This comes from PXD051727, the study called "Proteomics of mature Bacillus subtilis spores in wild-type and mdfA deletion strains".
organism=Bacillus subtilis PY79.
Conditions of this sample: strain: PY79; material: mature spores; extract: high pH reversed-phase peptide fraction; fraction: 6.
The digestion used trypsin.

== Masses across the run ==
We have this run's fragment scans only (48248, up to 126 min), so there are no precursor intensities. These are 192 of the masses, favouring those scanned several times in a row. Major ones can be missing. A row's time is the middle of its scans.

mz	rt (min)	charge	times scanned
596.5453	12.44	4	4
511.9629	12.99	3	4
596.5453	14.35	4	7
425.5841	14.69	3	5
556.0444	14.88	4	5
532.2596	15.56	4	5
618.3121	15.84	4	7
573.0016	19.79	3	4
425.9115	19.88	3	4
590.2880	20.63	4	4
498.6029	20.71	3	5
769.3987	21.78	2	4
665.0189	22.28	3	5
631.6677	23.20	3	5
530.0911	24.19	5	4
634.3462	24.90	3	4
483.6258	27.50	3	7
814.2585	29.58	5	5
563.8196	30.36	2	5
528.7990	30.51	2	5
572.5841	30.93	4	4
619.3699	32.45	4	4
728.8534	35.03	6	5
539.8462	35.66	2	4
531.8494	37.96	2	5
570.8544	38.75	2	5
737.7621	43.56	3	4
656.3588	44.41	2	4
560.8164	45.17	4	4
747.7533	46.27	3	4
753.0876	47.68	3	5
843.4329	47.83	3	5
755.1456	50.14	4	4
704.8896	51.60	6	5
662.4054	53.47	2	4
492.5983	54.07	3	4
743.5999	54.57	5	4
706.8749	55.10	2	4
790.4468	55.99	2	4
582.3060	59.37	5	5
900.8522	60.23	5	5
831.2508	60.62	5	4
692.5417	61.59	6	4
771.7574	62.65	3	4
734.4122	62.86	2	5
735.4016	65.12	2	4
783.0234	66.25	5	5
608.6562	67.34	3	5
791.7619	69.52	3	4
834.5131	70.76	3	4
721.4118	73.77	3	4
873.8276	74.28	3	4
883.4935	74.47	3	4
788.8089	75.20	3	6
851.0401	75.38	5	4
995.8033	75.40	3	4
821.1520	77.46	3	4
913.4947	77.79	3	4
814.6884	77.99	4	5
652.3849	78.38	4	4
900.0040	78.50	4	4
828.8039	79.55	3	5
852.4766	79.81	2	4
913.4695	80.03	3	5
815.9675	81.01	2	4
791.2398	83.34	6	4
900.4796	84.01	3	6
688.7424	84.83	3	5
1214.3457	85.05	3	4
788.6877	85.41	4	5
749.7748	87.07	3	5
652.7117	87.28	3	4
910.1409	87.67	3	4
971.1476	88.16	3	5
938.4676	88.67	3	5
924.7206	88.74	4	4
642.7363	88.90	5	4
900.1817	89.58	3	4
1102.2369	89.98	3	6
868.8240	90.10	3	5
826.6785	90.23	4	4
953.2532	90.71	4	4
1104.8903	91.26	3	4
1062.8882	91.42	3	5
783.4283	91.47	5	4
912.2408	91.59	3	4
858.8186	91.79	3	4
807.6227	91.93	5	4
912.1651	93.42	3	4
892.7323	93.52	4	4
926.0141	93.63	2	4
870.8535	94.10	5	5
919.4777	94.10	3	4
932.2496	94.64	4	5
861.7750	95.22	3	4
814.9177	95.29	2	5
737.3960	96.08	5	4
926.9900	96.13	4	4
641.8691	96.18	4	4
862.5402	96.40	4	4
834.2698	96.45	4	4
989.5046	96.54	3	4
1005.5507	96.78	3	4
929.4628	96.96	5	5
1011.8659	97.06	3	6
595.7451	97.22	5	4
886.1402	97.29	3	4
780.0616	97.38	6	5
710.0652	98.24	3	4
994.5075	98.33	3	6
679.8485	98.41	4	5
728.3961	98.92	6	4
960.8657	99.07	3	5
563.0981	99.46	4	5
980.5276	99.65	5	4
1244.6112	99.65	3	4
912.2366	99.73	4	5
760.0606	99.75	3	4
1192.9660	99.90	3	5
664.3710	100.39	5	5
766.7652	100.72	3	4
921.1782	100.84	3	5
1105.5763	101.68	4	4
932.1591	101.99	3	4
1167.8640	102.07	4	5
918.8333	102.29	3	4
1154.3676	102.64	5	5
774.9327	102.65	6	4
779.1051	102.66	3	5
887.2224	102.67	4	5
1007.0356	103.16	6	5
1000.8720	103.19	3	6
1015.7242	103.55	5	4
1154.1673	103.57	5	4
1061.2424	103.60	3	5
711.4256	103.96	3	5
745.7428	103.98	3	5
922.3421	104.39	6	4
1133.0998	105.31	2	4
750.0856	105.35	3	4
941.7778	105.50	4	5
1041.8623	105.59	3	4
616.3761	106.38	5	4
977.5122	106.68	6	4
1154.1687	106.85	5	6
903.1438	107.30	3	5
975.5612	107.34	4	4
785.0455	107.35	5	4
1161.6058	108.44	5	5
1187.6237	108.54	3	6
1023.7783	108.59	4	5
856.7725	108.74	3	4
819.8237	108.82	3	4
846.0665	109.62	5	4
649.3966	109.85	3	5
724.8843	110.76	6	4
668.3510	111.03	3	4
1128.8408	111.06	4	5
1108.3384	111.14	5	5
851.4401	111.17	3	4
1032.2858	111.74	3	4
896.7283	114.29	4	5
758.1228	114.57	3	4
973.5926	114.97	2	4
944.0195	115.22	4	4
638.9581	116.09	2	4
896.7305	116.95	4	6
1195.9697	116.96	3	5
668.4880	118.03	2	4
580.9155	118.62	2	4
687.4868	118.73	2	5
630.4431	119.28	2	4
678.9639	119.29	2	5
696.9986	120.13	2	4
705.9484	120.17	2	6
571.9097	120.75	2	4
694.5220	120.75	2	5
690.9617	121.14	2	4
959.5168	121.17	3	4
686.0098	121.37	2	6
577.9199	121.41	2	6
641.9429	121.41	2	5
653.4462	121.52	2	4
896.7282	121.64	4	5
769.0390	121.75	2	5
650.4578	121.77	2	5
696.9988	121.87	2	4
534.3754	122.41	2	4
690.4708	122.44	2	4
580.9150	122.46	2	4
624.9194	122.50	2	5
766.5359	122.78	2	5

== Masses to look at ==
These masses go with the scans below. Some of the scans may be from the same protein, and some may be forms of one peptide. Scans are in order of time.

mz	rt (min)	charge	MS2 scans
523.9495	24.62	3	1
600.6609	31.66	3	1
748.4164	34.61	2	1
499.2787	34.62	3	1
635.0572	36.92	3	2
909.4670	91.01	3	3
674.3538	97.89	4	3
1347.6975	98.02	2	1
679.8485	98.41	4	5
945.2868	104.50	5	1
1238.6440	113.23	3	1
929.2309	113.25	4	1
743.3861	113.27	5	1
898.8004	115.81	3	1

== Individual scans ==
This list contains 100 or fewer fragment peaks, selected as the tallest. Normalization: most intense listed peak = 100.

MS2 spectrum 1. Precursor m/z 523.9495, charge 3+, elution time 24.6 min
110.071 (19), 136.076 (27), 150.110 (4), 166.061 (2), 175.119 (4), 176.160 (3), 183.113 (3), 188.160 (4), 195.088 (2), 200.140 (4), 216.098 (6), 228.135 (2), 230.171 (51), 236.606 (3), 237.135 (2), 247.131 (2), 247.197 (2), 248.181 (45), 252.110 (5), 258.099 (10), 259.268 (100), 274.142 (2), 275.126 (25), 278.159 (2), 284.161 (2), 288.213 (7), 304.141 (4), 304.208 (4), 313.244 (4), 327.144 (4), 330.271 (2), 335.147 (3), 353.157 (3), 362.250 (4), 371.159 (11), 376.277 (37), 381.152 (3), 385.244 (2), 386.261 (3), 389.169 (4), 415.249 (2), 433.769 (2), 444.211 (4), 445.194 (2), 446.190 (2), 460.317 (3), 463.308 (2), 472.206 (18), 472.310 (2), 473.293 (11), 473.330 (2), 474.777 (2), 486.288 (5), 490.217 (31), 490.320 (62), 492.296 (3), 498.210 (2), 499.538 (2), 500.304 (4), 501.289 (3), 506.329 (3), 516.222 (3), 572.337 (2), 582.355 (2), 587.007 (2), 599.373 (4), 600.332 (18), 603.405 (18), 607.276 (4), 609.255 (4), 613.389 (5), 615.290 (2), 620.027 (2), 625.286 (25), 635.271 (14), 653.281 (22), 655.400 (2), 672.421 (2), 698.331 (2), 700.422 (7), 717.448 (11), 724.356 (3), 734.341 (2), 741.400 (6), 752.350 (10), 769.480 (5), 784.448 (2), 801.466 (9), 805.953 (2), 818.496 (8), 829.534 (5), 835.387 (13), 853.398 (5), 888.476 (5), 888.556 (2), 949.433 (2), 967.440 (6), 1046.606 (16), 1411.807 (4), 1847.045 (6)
Assignment: HHNTYVTNLNK(+229.16) - 0.99
What each peak is:
376.277 y1
490.320 y2
603.405 y3
717.448 y4
818.496 y5
275.126 b2
389.169 b3
195.088 b3++
490.217 b4
653.281 b5
327.144 b5++
752.350 b6
853.398 b7
967.440 b8
472.310 y2-H2O
473.293 y2-NH3
700.422 y4-NH3
801.466 y5-NH3
371.159 b3-H2O
472.206 b4-H2O
236.606 b4-H2O++
635.271 b5-H2O
734.341 b6-H2O
835.387 b7-H2O
949.433 b8-H2O
247.131 a2
625.286 a5
724.356 a6
200.140 internal NL-CO
216.098 internal NT
228.135 internal NL
252.110 internal HN
335.147 internal HNT-H2O
353.157 internal HNT
516.222 internal HNTY
110.071 Imm-H
136.076 Imm-Y
230.171 cleaved tag

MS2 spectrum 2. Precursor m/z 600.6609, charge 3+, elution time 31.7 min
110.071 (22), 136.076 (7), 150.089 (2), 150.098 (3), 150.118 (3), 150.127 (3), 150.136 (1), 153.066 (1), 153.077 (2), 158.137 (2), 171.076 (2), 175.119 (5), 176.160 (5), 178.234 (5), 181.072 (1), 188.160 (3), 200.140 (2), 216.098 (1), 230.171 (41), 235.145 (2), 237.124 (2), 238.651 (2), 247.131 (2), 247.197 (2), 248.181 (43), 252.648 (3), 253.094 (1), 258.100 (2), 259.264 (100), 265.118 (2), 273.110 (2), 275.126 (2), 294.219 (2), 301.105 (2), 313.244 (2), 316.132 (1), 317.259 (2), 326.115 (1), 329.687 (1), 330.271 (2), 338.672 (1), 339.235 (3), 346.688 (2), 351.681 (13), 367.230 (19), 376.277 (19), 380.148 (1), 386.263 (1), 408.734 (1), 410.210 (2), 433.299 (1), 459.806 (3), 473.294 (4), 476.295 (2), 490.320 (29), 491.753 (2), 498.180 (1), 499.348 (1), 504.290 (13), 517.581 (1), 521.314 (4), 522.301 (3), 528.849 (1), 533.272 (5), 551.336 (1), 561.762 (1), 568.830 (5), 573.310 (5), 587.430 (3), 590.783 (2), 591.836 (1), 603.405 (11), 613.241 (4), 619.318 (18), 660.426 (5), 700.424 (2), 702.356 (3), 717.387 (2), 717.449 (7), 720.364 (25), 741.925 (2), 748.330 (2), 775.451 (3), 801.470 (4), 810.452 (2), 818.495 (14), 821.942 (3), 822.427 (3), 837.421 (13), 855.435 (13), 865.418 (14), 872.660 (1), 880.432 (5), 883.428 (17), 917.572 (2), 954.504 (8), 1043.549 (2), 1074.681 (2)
Against scan 1, the neutral mass is about 230.13 Da heavier. Recurring here: that scan's y1, y2, y3, y4 and y5. Shifted by that mass: scan 1's b3 to 619.318, b4 to 720.364, b5 to 883.428.
Assignment: (+229.16)-HHN(+0.98)TYVTNLNK(+229.16) - 0.90
What each peak is:
376.277 y1
490.320 y2
603.405 y3
717.449 y4
818.495 y5
917.572 y6
717.387 y10++
367.230 b1
504.290 b2
252.648 b2++
619.318 b3
720.364 b4
883.428 b5
491.753 b6++
473.294 y2-NH3
700.424 y4-NH3
801.470 y5-NH3
702.356 b4-H2O
351.681 b4-H2O++
865.418 b5-H2O
533.272 b7-H2O++
590.783 b8-NH3++
339.235 a1
476.295 a2
855.435 a5
216.098 internal TN
237.124 internal TY-CO
253.094 internal HN(+0.98)
265.118 internal TY
380.148 internal N(+0.98)TY
110.071 Imm-H
136.076 Imm-Y
230.171 cleaved tag

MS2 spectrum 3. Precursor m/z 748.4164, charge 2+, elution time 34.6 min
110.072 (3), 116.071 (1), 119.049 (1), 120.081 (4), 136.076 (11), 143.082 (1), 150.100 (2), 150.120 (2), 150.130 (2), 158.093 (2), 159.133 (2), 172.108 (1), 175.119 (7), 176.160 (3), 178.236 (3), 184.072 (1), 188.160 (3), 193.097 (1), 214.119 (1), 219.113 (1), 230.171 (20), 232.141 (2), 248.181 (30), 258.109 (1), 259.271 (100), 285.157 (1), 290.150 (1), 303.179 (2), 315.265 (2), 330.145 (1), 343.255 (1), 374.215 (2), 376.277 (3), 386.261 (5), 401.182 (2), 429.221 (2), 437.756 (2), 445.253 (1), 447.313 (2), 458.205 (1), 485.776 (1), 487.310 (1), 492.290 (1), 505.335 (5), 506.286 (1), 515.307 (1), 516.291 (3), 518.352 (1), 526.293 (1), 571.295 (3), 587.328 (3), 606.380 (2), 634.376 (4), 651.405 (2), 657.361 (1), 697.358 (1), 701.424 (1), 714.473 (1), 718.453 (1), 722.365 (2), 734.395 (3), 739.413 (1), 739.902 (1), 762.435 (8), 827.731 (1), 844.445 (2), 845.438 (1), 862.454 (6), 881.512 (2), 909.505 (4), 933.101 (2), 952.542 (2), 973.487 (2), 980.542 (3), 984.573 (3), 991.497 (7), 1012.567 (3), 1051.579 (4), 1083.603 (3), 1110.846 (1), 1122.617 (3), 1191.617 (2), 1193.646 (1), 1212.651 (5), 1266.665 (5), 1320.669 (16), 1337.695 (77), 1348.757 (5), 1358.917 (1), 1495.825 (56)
Assignment: FK(+229.16)EQFAAAAAGR - 0.99
What each peak is:
175.119 y1
232.141 y2
303.179 y3
374.215 y4
445.253 y5
516.291 y6
587.328 y7
734.395 y8
862.454 y9
991.497 y10
1348.757 y11
505.335 b2
634.376 b3
762.435 b4
909.505 b5
980.542 b6
1051.579 b7
526.293 b7++
1122.617 b8
1193.646 b9
158.093 y1-NH3
973.487 y10-H2O
606.380 a3
881.512 a5
952.542 a6
739.413 parent-H2O++
739.902 parent-NH3++
1495.825 parent
120.081 Imm-F
230.171 cleaved tag

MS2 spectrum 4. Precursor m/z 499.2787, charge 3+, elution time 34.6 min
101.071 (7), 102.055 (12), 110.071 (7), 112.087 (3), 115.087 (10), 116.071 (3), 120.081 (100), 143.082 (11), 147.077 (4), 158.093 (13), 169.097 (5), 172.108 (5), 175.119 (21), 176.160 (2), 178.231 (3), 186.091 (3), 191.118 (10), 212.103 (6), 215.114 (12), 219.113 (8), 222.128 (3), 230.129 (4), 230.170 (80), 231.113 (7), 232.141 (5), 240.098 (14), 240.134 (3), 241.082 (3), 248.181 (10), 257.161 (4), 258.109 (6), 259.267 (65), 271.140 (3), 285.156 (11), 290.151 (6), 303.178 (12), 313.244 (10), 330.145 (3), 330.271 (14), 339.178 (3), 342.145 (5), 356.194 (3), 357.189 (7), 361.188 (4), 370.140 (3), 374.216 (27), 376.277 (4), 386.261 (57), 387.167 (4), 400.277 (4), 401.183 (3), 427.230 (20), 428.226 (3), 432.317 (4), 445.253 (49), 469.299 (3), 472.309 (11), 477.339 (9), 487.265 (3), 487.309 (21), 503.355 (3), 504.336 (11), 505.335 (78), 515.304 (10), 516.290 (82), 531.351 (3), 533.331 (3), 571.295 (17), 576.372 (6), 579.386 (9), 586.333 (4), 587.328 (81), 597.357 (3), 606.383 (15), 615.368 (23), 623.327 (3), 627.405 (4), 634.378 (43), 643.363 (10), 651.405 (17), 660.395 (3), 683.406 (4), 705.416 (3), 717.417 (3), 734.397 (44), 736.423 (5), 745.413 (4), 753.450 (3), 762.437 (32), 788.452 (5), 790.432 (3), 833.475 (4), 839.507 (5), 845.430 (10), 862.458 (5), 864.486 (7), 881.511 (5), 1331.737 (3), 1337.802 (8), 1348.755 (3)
The same neutral mass as scan 3, in a different charge state and at about the same time. Shared peaks include that scan's y3, y4, y5, y6, y7, y8, y9 and y11.
Assignment: FK(+229.16)EQFAAAAAGR - 0.99
What each peak is:
175.119 y1
232.141 y2
303.178 y3
374.216 y4
445.253 y5
516.290 y6
587.328 y7
734.397 y8
862.458 y9
1348.755 y11
505.335 b2
634.378 b3
762.437 b4
158.093 y1-NH3
215.114 y2-NH3
357.189 y4-NH3
428.226 y5-NH3
845.430 y9-NH3
1331.737 y11-NH3
745.413 b4-NH3
477.339 a2
606.383 a3
115.087 internal AA-CO
143.082 internal AA
191.118 internal FA-CO
219.113 internal FA
240.098 internal EQ-H2O
258.109 internal EQ
271.140 internal AAAG
285.156 internal AAAA
290.151 internal FAA
361.188 internal FAAA
469.299 internal K(+229.16)E-H2O
487.309 internal K(+229.16)E
597.357 internal K(+229.16)EQ-H2O
615.368 internal K(+229.16)EQ
101.071 Imm-Q
102.055 Imm-E
112.087 Imm-R-NH3
120.081 Imm-F
230.170 cleaved tag

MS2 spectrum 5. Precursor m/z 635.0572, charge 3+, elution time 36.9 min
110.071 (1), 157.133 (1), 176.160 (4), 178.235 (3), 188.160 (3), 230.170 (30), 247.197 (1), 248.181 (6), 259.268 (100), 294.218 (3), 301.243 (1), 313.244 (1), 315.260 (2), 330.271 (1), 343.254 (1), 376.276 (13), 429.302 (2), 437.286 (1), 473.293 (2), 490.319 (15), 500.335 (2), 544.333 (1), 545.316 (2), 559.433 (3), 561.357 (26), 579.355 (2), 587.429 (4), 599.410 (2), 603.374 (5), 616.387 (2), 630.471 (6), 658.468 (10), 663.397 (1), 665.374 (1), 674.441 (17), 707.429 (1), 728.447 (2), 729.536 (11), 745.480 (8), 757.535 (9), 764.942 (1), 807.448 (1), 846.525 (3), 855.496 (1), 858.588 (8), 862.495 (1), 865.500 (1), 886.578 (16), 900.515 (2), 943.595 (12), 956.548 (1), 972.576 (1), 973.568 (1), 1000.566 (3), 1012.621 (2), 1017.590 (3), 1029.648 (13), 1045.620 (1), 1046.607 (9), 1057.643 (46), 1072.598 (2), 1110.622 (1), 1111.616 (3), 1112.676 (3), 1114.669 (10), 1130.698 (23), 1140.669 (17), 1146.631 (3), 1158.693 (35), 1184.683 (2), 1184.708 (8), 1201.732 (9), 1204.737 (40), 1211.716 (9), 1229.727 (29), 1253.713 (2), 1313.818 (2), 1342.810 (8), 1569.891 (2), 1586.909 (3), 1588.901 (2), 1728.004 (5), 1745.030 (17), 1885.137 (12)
Assignment: (+229.16)-K(+229.16)AVEGNTALANK(+229.16) - 0.99
What each peak is:
376.276 y1
490.319 y2
561.357 y3
674.441 y4
745.480 y5
846.525 y6
1017.590 y8
1146.631 y9
587.429 b1
294.218 b1++
658.468 b2
757.535 b3
886.578 b4
943.595 b5
1057.643 b6
1158.693 b7
1229.727 b8
1342.810 b9
707.429 b10++
473.293 y2-NH3
544.333 y3-NH3
728.447 y5-NH3
1000.566 y8-NH3
1211.716 b8-H2O
663.397 b9-NH3++
559.433 a1
630.471 a2
729.536 a3
858.588 a4
1029.648 a6
1130.698 a7
1201.732 a8
230.170 cleaved tag

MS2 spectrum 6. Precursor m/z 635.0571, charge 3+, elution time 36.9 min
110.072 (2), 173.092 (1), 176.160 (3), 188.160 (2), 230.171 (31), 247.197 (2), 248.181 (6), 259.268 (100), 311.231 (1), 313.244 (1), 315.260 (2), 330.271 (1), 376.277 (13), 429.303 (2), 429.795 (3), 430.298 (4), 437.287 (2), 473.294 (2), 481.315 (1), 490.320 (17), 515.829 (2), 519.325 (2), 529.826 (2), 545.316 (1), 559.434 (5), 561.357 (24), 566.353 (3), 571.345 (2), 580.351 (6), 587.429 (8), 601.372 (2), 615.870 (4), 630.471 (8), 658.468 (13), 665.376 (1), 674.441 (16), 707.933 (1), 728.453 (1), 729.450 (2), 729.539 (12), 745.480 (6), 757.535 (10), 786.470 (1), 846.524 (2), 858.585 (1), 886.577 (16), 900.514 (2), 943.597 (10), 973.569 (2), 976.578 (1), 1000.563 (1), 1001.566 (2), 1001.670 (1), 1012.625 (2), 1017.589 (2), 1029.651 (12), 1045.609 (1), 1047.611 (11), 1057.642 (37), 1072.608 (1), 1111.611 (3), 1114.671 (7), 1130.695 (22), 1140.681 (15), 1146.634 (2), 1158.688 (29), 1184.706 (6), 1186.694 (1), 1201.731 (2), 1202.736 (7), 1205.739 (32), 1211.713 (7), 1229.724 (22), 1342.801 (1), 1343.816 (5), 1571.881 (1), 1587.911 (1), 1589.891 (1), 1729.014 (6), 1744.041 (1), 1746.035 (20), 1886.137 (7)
Same precursor as scan 5 and at about the same time. The peaks in common include scan 5's y1, y2, y3, y4, y5, y6, y8 and y9.
Assignment: (+229.16)-K(+229.16)AVEGNTALANK(+229.16) - 0.99
What each peak is:
376.277 y1
490.320 y2
561.357 y3
674.441 y4
745.480 y5
846.524 y6
1017.589 y8
1146.634 y9
587.429 b1
658.468 b2
757.535 b3
886.577 b4
943.597 b5
1057.642 b6
1158.688 b7
1229.724 b8
1342.801 b9
473.294 y2-NH3
728.453 y5-NH3
1000.563 y8-NH3
1140.681 b7-H2O
1211.713 b8-H2O
559.434 a1
630.471 a2
729.539 a3
858.585 a4
1029.651 a6
1130.695 a7
1201.731 a8
173.092 internal TA
230.171 cleaved tag
1001.566 y8-NH3 iso1

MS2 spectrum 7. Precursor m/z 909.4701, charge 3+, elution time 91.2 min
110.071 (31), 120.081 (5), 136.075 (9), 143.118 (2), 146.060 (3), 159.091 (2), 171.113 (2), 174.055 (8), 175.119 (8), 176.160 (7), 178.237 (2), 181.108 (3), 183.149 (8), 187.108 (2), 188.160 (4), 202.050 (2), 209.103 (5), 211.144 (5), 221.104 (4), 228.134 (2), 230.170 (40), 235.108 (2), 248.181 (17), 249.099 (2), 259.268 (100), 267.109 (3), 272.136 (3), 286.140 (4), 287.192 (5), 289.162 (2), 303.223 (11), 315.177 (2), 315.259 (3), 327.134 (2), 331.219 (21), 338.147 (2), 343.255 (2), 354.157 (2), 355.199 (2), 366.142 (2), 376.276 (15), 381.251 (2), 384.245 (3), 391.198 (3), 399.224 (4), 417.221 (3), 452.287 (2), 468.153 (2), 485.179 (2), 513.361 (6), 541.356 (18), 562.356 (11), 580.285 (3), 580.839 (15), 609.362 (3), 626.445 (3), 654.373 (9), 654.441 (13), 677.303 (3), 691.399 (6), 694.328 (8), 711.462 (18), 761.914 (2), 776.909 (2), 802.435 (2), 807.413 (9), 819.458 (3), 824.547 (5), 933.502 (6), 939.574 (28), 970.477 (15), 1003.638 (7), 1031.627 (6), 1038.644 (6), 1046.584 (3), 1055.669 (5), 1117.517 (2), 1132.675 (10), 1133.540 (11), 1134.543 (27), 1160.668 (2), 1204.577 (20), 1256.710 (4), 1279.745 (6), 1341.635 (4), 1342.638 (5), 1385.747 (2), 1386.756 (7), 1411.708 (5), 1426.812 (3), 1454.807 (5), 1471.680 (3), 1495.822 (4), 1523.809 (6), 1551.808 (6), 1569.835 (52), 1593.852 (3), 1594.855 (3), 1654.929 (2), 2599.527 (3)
Assignment: (+229.16)-TPILGLDVW(+31.99)EHAYYLNYQNR - 0.90
What each peak is:
175.119 y1
289.162 y2
417.221 y3
580.285 y4
694.328 y5
807.413 y6
970.477 y7
1133.540 y8
1204.577 y9
1341.635 y10
331.219 b1
541.356 b3
654.441 b4
711.462 b5
824.547 b6
939.574 b7
1038.644 b8
1256.710 b9
1385.747 b10
761.914 b11++
1593.852 b12
272.136 y2-NH3
677.303 y5-NH3
303.223 a1
513.361 a3
626.445 a4
286.140 internal GLD
338.147 internal EHA
381.251 internal PILG
391.198 internal YLN
399.224 internal LGLD
485.179 internal W(+31.99)EH
609.362 internal PILGLD
110.071 Imm-H
136.075 Imm-Y
159.091 Imm-W
230.170 cleaved tag
1342.638 y10 iso1
1594.855 b12 iso1

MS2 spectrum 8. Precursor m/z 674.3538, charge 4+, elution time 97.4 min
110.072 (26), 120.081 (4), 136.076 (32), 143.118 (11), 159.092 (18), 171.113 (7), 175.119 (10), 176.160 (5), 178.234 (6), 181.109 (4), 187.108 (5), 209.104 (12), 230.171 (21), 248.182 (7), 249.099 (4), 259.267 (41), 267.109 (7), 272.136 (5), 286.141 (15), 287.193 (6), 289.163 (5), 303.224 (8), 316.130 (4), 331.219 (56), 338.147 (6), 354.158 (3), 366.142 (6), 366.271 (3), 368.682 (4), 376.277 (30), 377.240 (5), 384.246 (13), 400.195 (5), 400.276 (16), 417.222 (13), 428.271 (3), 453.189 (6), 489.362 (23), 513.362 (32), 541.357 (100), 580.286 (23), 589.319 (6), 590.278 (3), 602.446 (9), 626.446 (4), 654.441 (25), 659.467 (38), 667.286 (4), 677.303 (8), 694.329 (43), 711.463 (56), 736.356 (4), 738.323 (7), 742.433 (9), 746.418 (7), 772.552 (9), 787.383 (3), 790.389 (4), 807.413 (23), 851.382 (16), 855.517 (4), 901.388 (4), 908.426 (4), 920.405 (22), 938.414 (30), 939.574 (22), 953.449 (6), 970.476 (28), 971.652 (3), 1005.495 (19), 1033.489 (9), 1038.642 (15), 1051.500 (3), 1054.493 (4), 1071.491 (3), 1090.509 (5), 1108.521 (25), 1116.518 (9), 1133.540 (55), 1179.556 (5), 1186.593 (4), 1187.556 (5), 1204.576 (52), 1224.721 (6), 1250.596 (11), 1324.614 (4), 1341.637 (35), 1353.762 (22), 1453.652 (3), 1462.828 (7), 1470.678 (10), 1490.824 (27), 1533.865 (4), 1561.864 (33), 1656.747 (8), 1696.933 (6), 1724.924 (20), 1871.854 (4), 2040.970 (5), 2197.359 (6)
Compared with scan 7, this peptide measures about 32.00 Da lighter. The peaks in common include scan 7's y3, y4, y5, y6, y7, y8, y9 and y10. Moved by the same mass: that scan's b9 to 1224.721, b10 to 1353.762, b12 to 1561.864.
Assignment: (+229.16)-TPILGLDVWEHAYYLNYQNR - 0.99
What each peak is:
175.119 y1
289.163 y2
417.222 y3
580.286 y4
694.329 y5
807.413 y6
970.476 y7
1133.540 y8
1204.576 y9
1341.637 y10
1470.678 y11
1656.747 y12
2040.970 y16
331.219 b1
428.271 b2
541.357 b3
654.441 b4
711.463 b5
939.574 b7
1038.642 b8
1224.721 b9
1353.762 b10
1490.824 b11
1561.864 b12
1724.924 b13
272.136 y2-NH3
400.195 y3-NH3
677.303 y5-NH3
790.389 y6-NH3
953.449 y7-NH3
1116.518 y8-NH3
1187.556 y9-NH3
1324.614 y10-NH3
1453.652 y11-NH3
303.224 a1
400.276 a2
513.362 a3
626.446 a4
1462.828 a11
1533.865 a12
1696.933 a13
143.118 internal LG-CO
171.113 internal LG
181.109 internal HA-CO
209.104 internal HA
249.099 internal EH-H2O
267.109 internal EH
286.141 internal GLD
316.130 internal WE
338.147 internal EHA
453.189 internal WEH
110.072 Imm-H
136.076 Imm-Y
159.092 Imm-W
230.171 cleaved tag

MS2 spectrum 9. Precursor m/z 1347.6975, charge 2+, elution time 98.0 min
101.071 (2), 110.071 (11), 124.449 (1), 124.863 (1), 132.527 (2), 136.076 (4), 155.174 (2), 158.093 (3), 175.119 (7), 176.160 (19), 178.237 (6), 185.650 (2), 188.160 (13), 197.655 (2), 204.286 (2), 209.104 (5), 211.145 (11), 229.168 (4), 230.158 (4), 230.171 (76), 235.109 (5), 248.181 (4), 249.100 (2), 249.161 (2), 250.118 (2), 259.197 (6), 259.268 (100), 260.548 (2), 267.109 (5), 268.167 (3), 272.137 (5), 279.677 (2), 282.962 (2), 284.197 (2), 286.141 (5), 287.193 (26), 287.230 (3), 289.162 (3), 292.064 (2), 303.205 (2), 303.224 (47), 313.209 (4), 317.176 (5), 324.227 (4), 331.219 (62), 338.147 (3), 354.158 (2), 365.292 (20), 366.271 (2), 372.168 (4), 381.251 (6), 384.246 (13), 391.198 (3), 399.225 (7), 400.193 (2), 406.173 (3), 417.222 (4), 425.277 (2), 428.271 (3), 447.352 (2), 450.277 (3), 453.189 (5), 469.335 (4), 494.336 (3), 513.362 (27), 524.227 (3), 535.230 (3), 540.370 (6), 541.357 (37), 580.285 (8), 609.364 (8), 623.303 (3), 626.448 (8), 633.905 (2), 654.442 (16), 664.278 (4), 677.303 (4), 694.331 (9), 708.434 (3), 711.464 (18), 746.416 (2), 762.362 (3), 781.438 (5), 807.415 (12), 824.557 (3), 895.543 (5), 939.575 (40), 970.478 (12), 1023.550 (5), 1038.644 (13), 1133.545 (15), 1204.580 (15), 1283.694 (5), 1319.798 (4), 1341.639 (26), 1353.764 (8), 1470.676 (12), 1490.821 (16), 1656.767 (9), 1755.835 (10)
Same neutral mass as scan 8, in a different charge state. Recurring here: scan 8's y5, y6, y7, y8, y9, y10, y11 and y12.
Assignment: (+229.16)-TPILGLDVWEHAYYLNYQNR - 0.99
What each peak is:
175.119 y1
289.162 y2
417.222 y3
580.285 y4
694.331 y5
807.415 y6
970.478 y7
1133.545 y8
1204.580 y9
1341.639 y10
1470.676 y11
1656.767 y12
1755.835 y13
331.219 b1
428.271 b2
541.357 b3
654.442 b4
711.464 b5
939.575 b7
1038.644 b8
1353.764 b10
1490.821 b11
781.438 b12++
158.093 y1-NH3
272.137 y2-NH3
400.193 y3-NH3
677.303 y5-NH3
303.224 a1
513.362 a3
626.448 a4
209.104 internal HA
211.145 internal PI
235.109 internal AY
249.100 internal EH-H2O
267.109 internal EH
284.197 internal ILG
286.141 internal GLD
324.227 internal PIL
338.147 internal EHA
372.168 internal HAY
381.251 internal PILG
391.198 internal YLN
399.225 internal LGLD
406.173 internal NYQ
453.189 internal WEH
494.336 internal PILGL
524.227 internal WEHA
535.230 internal HAYY
609.364 internal PILGLD
101.071 Imm-Q
110.071 Imm-H
136.076 Imm-Y
230.171 cleaved tag

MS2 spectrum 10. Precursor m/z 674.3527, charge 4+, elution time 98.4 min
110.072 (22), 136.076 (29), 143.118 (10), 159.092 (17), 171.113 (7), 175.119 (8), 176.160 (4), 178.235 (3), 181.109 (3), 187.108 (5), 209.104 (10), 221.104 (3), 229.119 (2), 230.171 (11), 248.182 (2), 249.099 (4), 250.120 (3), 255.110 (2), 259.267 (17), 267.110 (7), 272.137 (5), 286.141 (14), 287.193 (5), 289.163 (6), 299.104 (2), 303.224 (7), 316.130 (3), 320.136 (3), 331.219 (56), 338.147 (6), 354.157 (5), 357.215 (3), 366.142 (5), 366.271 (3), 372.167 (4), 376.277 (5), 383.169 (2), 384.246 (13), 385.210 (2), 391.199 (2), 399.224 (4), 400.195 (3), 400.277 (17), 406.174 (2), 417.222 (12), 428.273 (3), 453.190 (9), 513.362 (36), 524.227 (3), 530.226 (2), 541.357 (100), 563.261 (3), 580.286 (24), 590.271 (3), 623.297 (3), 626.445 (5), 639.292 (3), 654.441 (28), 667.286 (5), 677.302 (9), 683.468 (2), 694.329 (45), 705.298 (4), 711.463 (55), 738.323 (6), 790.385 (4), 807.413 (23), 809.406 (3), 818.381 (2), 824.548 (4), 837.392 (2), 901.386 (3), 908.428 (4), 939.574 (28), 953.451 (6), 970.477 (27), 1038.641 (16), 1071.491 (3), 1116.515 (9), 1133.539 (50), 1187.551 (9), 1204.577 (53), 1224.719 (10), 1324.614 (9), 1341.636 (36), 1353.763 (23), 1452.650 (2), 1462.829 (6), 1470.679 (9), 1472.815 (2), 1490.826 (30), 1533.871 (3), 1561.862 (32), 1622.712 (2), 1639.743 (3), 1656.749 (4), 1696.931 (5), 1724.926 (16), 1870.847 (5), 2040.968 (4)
Same neutral mass as scan 9, in a different charge state and at about the same time. Recurring here: that scan's y5, y6, y7, y8, y9, y10, y11 and y12.
Assignment: (+229.16)-TPILGLDVWEHAYYLNYQNR - 0.99
What each peak is:
175.119 y1
289.163 y2
417.222 y3
580.286 y4
694.329 y5
807.413 y6
970.477 y7
1133.539 y8
1204.577 y9
1341.636 y10
1470.679 y11
1656.749 y12
1870.847 y14
2040.968 y16
331.219 b1
428.273 b2
541.357 b3
654.441 b4
711.463 b5
824.548 b6
939.574 b7
1038.641 b8
1224.719 b9
1353.763 b10
1490.826 b11
1561.862 b12
1724.926 b13
272.137 y2-NH3
400.195 y3-NH3
563.261 y4-NH3
677.302 y5-NH3
790.385 y6-NH3
953.451 y7-NH3
1116.515 y8-NH3
1187.551 y9-NH3
1324.614 y10-NH3
1639.743 y12-NH3
1472.815 b11-H2O
303.224 a1
400.277 a2
513.362 a3
626.445 a4
683.468 a5
1462.829 a11
1533.871 a12
1696.931 a13
143.118 internal LG-CO
171.113 internal LG
181.109 internal HA-CO
209.104 internal HA
229.119 internal LD
249.099 internal EH-H2O
267.110 internal EH
286.141 internal GLD
316.130 internal WE
320.136 internal EHA-H2O
338.147 internal EHA
372.167 internal HAY
385.210 internal GLDV
391.199 internal YLN
399.224 internal LGLD
406.174 internal NYQ
453.190 internal WEH
524.227 internal WEHA
530.226 internal DVWE
110.072 Imm-H
136.076 Imm-Y
159.092 Imm-W
230.171 cleaved tag

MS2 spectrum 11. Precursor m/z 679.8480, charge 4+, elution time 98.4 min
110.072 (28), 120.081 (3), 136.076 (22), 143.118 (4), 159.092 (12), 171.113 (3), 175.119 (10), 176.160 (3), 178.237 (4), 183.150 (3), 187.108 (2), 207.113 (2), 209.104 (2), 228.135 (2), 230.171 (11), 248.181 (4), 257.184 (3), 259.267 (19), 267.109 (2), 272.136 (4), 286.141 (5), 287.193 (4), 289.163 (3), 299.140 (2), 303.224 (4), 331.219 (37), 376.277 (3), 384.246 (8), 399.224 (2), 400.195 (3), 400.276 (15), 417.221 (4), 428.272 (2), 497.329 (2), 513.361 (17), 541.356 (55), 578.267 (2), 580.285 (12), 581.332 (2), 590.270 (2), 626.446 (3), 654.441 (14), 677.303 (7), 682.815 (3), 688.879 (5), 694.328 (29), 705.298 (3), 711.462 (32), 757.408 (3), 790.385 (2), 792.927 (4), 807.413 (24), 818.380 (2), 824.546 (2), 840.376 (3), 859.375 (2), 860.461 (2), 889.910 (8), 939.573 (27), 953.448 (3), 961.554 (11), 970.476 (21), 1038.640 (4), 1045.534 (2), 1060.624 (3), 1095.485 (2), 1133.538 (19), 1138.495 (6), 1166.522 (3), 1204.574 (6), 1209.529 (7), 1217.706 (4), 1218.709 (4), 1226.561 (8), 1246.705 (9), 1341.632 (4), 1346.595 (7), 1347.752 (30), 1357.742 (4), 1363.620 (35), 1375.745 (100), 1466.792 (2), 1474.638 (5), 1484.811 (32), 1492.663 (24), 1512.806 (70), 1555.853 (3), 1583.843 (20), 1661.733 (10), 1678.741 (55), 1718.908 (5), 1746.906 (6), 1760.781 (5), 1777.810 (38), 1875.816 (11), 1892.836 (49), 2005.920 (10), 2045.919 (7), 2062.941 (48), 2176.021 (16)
Relative to scan 8, the neutral mass is about 21.98 Da heavier. Shared peaks include scan 8's y3, y4, y5, y6, y7, y8, y9 and y10. Shifted by that mass: scan 8's b10 to 1375.745, b11 to 1512.806, b12 to 1583.843, b13 to 1746.906, y11 to 1492.663.
Assignment: (+229.16)-TPILGLDVWEHAYYLNYQNR, carrying a sodium ion in place of a proton (+21.982 Da) at an undetermined site - 0.90
What each peak is:
175.119 y1
289.163 y2
417.221 y3
580.285 y4
694.328 y5
807.413 y6
970.476 y7
1133.538 y8
1204.574 y9
1341.632 y10
1492.663 y11
1678.741 y12
1777.810 y13
1892.836 y14
2005.920 y15
2062.941 y16
2176.021 y17
331.219 b1
428.272 b2
541.356 b3
654.441 b4
711.462 b5
824.546 b6
939.573 b7
1038.640 b8
1375.745 b10
1512.806 b11
1583.843 b12
1746.906 b13
272.136 y2-NH3
400.195 y3-NH3
677.303 y5-NH3
790.385 y6-NH3
953.448 y7-NH3
1474.638 y11-H2O
1760.781 y13-NH3
1875.816 y14-NH3
2045.919 y16-NH3
1357.742 b10-H2O
303.224 a1
400.276 a2
513.361 a3
626.446 a4
1347.752 a10
1484.811 a11
1555.853 a12
1718.908 a13
143.118 internal LG-CO
171.113 internal LG
209.104 internal HA
228.135 internal LN
286.141 internal GLD
399.224 internal LGLD
110.072 Imm-H
136.076 Imm-Y
159.092 Imm-W
230.171 cleaved tag

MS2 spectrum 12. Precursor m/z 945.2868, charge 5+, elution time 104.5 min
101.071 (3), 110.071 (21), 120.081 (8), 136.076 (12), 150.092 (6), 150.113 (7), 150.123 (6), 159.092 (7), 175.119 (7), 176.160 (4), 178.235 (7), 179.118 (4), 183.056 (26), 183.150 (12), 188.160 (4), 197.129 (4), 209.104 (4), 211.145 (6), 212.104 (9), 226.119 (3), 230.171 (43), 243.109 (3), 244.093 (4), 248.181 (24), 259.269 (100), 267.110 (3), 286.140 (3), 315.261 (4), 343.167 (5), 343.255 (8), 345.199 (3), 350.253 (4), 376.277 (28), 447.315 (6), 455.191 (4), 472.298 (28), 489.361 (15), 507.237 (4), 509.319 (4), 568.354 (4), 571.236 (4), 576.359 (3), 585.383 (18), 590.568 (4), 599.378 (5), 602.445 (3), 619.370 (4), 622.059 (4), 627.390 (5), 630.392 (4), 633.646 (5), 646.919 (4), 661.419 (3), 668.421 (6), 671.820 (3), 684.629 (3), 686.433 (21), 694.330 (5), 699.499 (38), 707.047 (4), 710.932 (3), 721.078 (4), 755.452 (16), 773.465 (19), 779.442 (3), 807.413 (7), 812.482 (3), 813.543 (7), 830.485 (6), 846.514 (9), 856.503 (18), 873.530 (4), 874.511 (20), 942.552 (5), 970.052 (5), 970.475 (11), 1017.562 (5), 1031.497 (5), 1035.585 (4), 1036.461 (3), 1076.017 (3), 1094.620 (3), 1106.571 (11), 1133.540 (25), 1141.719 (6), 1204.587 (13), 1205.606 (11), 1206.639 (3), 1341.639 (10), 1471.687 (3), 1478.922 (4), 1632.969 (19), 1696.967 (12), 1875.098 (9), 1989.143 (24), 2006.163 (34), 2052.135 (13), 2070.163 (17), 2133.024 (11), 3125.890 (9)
Assignment: (+229.16)-LEITSTPN(+0.98)QDSPLSEGK(+229.16)TPILGLDVWEHAYYLNYQNR selected as M+1 - 0.55 or (+229.16)-LEITSTPNQ(+0.98)DSPLSEGK(+229.16)TPILGLDVWEHAYYLNYQNR selected as M+1 - 0.20 or (+229.16)-LEITSTPN(+0.98)Q(+0.98)DSPLSEGK(+229.16)TPILGLDVWEHAYYLNYQNR - 0.10
Either deamidation, or the instrument picked a heavier isotope.
What each peak is (best match):
175.119 y1
694.330 y5
807.413 y6
970.475 y7
1133.540 y8
1204.587 y9
1341.639 y10
343.255 b1
472.298 b2
585.383 b3
686.433 b4
773.465 b5
874.511 b6
668.421 b4-H2O
755.452 b5-H2O
856.503 b6-H2O
315.261 a1
846.514 a6
286.140 internal STP
101.071 Imm-Q
110.071 Imm-H
136.076 Imm-Y
159.092 Imm-W
230.171 cleaved tag

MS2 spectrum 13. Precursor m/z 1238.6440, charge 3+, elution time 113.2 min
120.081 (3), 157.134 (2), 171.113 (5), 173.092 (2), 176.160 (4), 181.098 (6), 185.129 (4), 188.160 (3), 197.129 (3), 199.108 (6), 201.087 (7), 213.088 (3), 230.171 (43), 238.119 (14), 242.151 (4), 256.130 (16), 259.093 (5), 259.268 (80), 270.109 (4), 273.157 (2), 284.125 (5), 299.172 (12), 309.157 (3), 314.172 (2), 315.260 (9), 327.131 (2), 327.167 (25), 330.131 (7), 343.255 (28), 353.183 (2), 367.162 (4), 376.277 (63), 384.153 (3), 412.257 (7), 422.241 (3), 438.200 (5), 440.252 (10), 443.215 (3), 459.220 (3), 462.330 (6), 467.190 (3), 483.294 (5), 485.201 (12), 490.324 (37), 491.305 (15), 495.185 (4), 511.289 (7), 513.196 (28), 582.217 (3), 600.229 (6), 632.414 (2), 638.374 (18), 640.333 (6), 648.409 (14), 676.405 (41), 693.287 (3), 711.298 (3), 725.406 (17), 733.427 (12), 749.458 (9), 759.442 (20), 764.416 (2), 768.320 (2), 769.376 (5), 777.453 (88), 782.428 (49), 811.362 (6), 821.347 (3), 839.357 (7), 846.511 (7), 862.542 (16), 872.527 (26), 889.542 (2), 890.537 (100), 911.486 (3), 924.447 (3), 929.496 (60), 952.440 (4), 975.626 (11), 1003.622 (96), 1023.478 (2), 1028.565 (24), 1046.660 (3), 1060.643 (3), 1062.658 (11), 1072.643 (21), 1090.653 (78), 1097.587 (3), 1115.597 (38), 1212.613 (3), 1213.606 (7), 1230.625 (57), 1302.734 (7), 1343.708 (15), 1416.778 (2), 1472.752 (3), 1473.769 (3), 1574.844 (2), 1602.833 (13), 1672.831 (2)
Assignment: (+229.16)-LFWTLLSPN(+0.98)GGGEPTGALAEEIN(+0.98)SVFGSFDK(+229.16) - 0.98
What each peak is:
376.277 y1
491.305 y2
638.374 y3
725.406 y4
782.428 y5
929.496 y6
1028.565 y7
1115.597 y8
1230.625 y9
1343.708 y10
1472.752 y11
1672.831 y13
343.255 b1
490.324 b2
676.405 b3
777.453 b4
890.537 b5
1003.622 b6
1090.653 b7
1302.734 b9
1416.778 b11
1602.833 b13
764.416 y5-H2O
911.486 y6-H2O
1097.587 y8-H2O
1212.613 y9-H2O
1213.606 y9-NH3
759.442 b4-H2O
872.527 b5-H2O
1072.643 b7-H2O
315.260 a1
462.330 a2
648.409 a3
749.458 a4
862.542 a5
975.626 a6
1062.658 a7
1574.844 a13
157.134 internal AL-CO
171.113 internal PT-CO
173.092 internal AE-CO
181.098 internal PT-H2O
185.129 internal AL
199.108 internal PT
201.087 internal AE
213.088 internal PN(+0.98)
238.119 internal PTG-H2O
242.151 internal GAL
256.130 internal PTG
259.093 internal EE
270.109 internal PN(+0.98)G
284.125 internal GEP
314.172 internal LAE
327.131 internal PN(+0.98)GG
327.167 internal PTGA
330.131 internal AEE
384.153 internal PN(+0.98)GGG
440.252 internal PTGAL
443.215 internal LAEE
511.289 internal PTGALA
513.196 internal PN(+0.98)GGGE
120.081 Imm-F
230.171 cleaved tag

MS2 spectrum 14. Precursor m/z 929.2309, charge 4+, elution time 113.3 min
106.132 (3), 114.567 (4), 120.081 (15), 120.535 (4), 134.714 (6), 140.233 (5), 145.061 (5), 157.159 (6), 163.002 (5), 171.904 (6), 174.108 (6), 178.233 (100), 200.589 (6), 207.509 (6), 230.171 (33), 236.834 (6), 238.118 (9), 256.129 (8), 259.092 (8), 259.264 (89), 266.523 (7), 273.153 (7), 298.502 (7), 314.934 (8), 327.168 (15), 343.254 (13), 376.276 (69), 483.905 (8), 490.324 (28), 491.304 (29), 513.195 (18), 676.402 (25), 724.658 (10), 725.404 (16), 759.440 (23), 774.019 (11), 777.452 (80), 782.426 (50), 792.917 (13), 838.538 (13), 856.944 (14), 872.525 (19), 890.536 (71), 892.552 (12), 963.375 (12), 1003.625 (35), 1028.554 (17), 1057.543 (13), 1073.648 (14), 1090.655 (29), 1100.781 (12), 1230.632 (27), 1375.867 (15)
Same neutral mass as scan 13, at another charge and at about the same time. The peaks in common include that scan's b5, b6, b7, y1, y2, y4, y5 and y9.
Assignment: (+229.16)-LFWTLLSPN(+0.98)GGGEPTGALAEEIN(+0.98)SVFGSFDK(+229.16) - 0.65 or (+229.16)-LFWTLLSPN(+0.98)GGGEPTGALAEEINSVFGSFDK(+229.16) selected as M+1 - 0.05
Either deamidation, or the instrument picked a heavier isotope.
What each peak is (best match):
376.276 y1
491.304 y2
725.404 y4
782.426 y5
1230.632 y9
343.254 b1
490.324 b2
676.402 b3
777.452 b4
890.536 b5
1003.625 b6
1090.655 b7
759.440 b4-H2O
872.525 b5-H2O
145.061 internal GS
238.118 internal PTG-H2O
256.129 internal PTG
259.092 internal EE
327.168 internal PTGA
513.195 internal PN(+0.98)GGGE
120.081 Imm-F
230.171 cleaved tag

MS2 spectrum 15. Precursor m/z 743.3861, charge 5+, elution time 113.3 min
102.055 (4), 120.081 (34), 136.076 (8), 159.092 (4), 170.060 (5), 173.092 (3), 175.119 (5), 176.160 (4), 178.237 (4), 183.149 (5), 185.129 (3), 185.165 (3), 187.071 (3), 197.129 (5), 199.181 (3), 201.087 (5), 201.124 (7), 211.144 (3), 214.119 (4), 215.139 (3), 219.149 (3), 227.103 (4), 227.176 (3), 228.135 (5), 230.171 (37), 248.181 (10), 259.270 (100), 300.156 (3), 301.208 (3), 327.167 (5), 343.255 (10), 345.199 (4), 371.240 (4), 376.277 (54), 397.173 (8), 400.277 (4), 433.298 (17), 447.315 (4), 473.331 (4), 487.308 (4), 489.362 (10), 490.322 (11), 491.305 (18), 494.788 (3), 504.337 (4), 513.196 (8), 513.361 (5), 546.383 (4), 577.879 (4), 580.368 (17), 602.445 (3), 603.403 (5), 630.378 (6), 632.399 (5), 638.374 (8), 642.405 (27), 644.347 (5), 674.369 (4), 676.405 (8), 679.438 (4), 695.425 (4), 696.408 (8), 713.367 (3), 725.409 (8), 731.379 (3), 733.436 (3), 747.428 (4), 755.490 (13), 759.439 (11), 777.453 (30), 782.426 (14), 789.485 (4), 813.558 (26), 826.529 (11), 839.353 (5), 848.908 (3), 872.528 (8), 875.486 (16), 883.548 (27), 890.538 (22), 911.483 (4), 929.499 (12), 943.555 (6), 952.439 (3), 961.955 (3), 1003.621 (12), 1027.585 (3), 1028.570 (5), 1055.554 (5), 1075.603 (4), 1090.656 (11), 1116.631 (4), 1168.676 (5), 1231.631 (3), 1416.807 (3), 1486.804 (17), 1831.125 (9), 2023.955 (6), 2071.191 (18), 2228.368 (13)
Compared with scan 13, the neutral mass is about 1.02 Da lighter. Shared peaks include that scan's b7, y1, y2, y3, y4, y5, y6 and y7.
Assignment: (+229.16)-LFWTLLSPN(+0.98)GGGEPTGALAEEINSVFGSFDK(+229.16) - 0.75 or (+229.16)-LFWTLLSPNGGGEPTGALAEEIN(+0.98)SVFGSFDK(+229.16) - 0.10
What each peak is (best match):
376.277 y1
491.305 y2
638.374 y3
725.409 y4
782.426 y5
929.499 y6
1028.570 y7
343.255 b1
490.322 b2
676.405 b3
777.453 b4
890.538 b5
1003.621 b6
1090.656 b7
911.483 y6-H2O
759.439 b4-H2O
872.528 b5-H2O
327.167 internal PTGA
513.196 internal PN(+0.98)GGGE
102.055 Imm-E
120.081 Imm-F
159.092 Imm-W
230.171 cleaved tag

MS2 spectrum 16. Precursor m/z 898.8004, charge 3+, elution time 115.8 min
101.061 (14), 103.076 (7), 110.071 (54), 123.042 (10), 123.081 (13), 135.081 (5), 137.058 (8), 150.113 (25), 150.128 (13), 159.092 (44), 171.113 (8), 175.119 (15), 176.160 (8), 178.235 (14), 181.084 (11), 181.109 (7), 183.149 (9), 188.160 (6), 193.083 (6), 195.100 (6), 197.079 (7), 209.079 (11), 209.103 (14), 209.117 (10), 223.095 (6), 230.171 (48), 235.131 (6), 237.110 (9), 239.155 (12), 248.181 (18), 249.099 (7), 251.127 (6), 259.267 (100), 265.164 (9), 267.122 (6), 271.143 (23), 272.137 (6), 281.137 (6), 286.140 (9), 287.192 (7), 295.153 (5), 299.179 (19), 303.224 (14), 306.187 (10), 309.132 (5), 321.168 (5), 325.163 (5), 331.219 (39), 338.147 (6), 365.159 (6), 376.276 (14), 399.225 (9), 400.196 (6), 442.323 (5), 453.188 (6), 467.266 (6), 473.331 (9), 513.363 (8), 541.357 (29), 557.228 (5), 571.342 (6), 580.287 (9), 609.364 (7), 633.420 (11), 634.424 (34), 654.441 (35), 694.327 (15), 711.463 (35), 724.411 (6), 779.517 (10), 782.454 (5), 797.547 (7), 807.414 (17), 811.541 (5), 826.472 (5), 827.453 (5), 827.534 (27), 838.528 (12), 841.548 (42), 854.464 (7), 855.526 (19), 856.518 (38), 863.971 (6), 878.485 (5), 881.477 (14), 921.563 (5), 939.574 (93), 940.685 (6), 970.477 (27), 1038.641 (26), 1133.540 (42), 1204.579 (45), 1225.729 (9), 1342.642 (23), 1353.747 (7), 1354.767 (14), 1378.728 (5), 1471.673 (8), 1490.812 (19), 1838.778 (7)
The same neutral mass as scan 9, at another charge, but 18 min later. The peaks in common include scan 9's b11, y1, y4, y5, y6, y7, y8 and y9.
Assignment: (+229.16)-TPILGLDVWEHAYYLNYQNR - 0.99
What each peak is:
175.119 y1
209.117 y3++
580.287 y4
694.327 y5
807.414 y6
970.477 y7
1133.540 y8
1204.579 y9
331.219 b1
541.357 b3
654.441 b4
711.463 b5
939.574 b7
1038.641 b8
1490.812 b11
272.137 y2-NH3
400.196 y3-NH3
921.563 b7-H2O
303.224 a1
513.363 a3
286.140 internal GLD
338.147 internal EHA
399.225 internal LGLD
453.188 internal WEH
609.364 internal PILGLD
110.071 Imm-H
159.092 Imm-W
230.171 cleaved tag

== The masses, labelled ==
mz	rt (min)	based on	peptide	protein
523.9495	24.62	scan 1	HHNTYVTNLNK(+229.16)	sodA
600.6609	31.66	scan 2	(+229.16)-HHN(+0.98)TYVTNLNK(+229.16)	sodA
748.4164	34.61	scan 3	FK(+229.16)EQFAAAAAGR	sodA
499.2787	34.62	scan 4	FK(+229.16)EQFAAAAAGR	sodA
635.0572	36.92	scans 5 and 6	(+229.16)-K(+229.16)AVEGNTALANK(+229.16)	sodA
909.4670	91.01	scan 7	(+229.16)-TPILGLDVW(+31.99)EHAYYLNYQNR	sodA
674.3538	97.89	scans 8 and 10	(+229.16)-TPILGLDVWEHAYYLNYQNR	sodA
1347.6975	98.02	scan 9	(+229.16)-TPILGLDVWEHAYYLNYQNR	sodA
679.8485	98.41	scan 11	(+229.16)-TPILGLDVWEHAYYLNYQNR and a sodium ion in place of a proton (+21.982 Da), position not fixed by the fragments	sodA
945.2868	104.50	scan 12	(+229.16)-LEITSTPN(+0.98)QDSPLSEGK(+229.16)TPILGLDVWEHAYYLNYQNR selected as M+1 (uncertain)	sodA
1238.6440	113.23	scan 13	(+229.16)-LFWTLLSPN(+0.98)GGGEPTGALAEEIN(+0.98)SVFGSFDK(+229.16)	sodA
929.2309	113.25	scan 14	(+229.16)-LFWTLLSPN(+0.98)GGGEPTGALAEEIN(+0.98)SVFGSFDK(+229.16) (uncertain)	sodA, if the peptide is right
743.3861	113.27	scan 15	(+229.16)-LFWTLLSPN(+0.98)GGGEPTGALAEEINSVFGSFDK(+229.16) (uncertain)	sodA
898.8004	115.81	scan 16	(+229.16)-TPILGLDVWEHAYYLNYQNR	sodA

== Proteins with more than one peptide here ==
- Scans 1, 2, 3, 4, 5, 6, 7, 8, 9, 10, 11, 12, 13, 15 and 16: 6 peptides of Superoxide dismutase [Mn] (sodA, P54375). These scans cover residues 31-52, 84-126 and 141-177 of its 202 residues. Scan 14 may belong here too.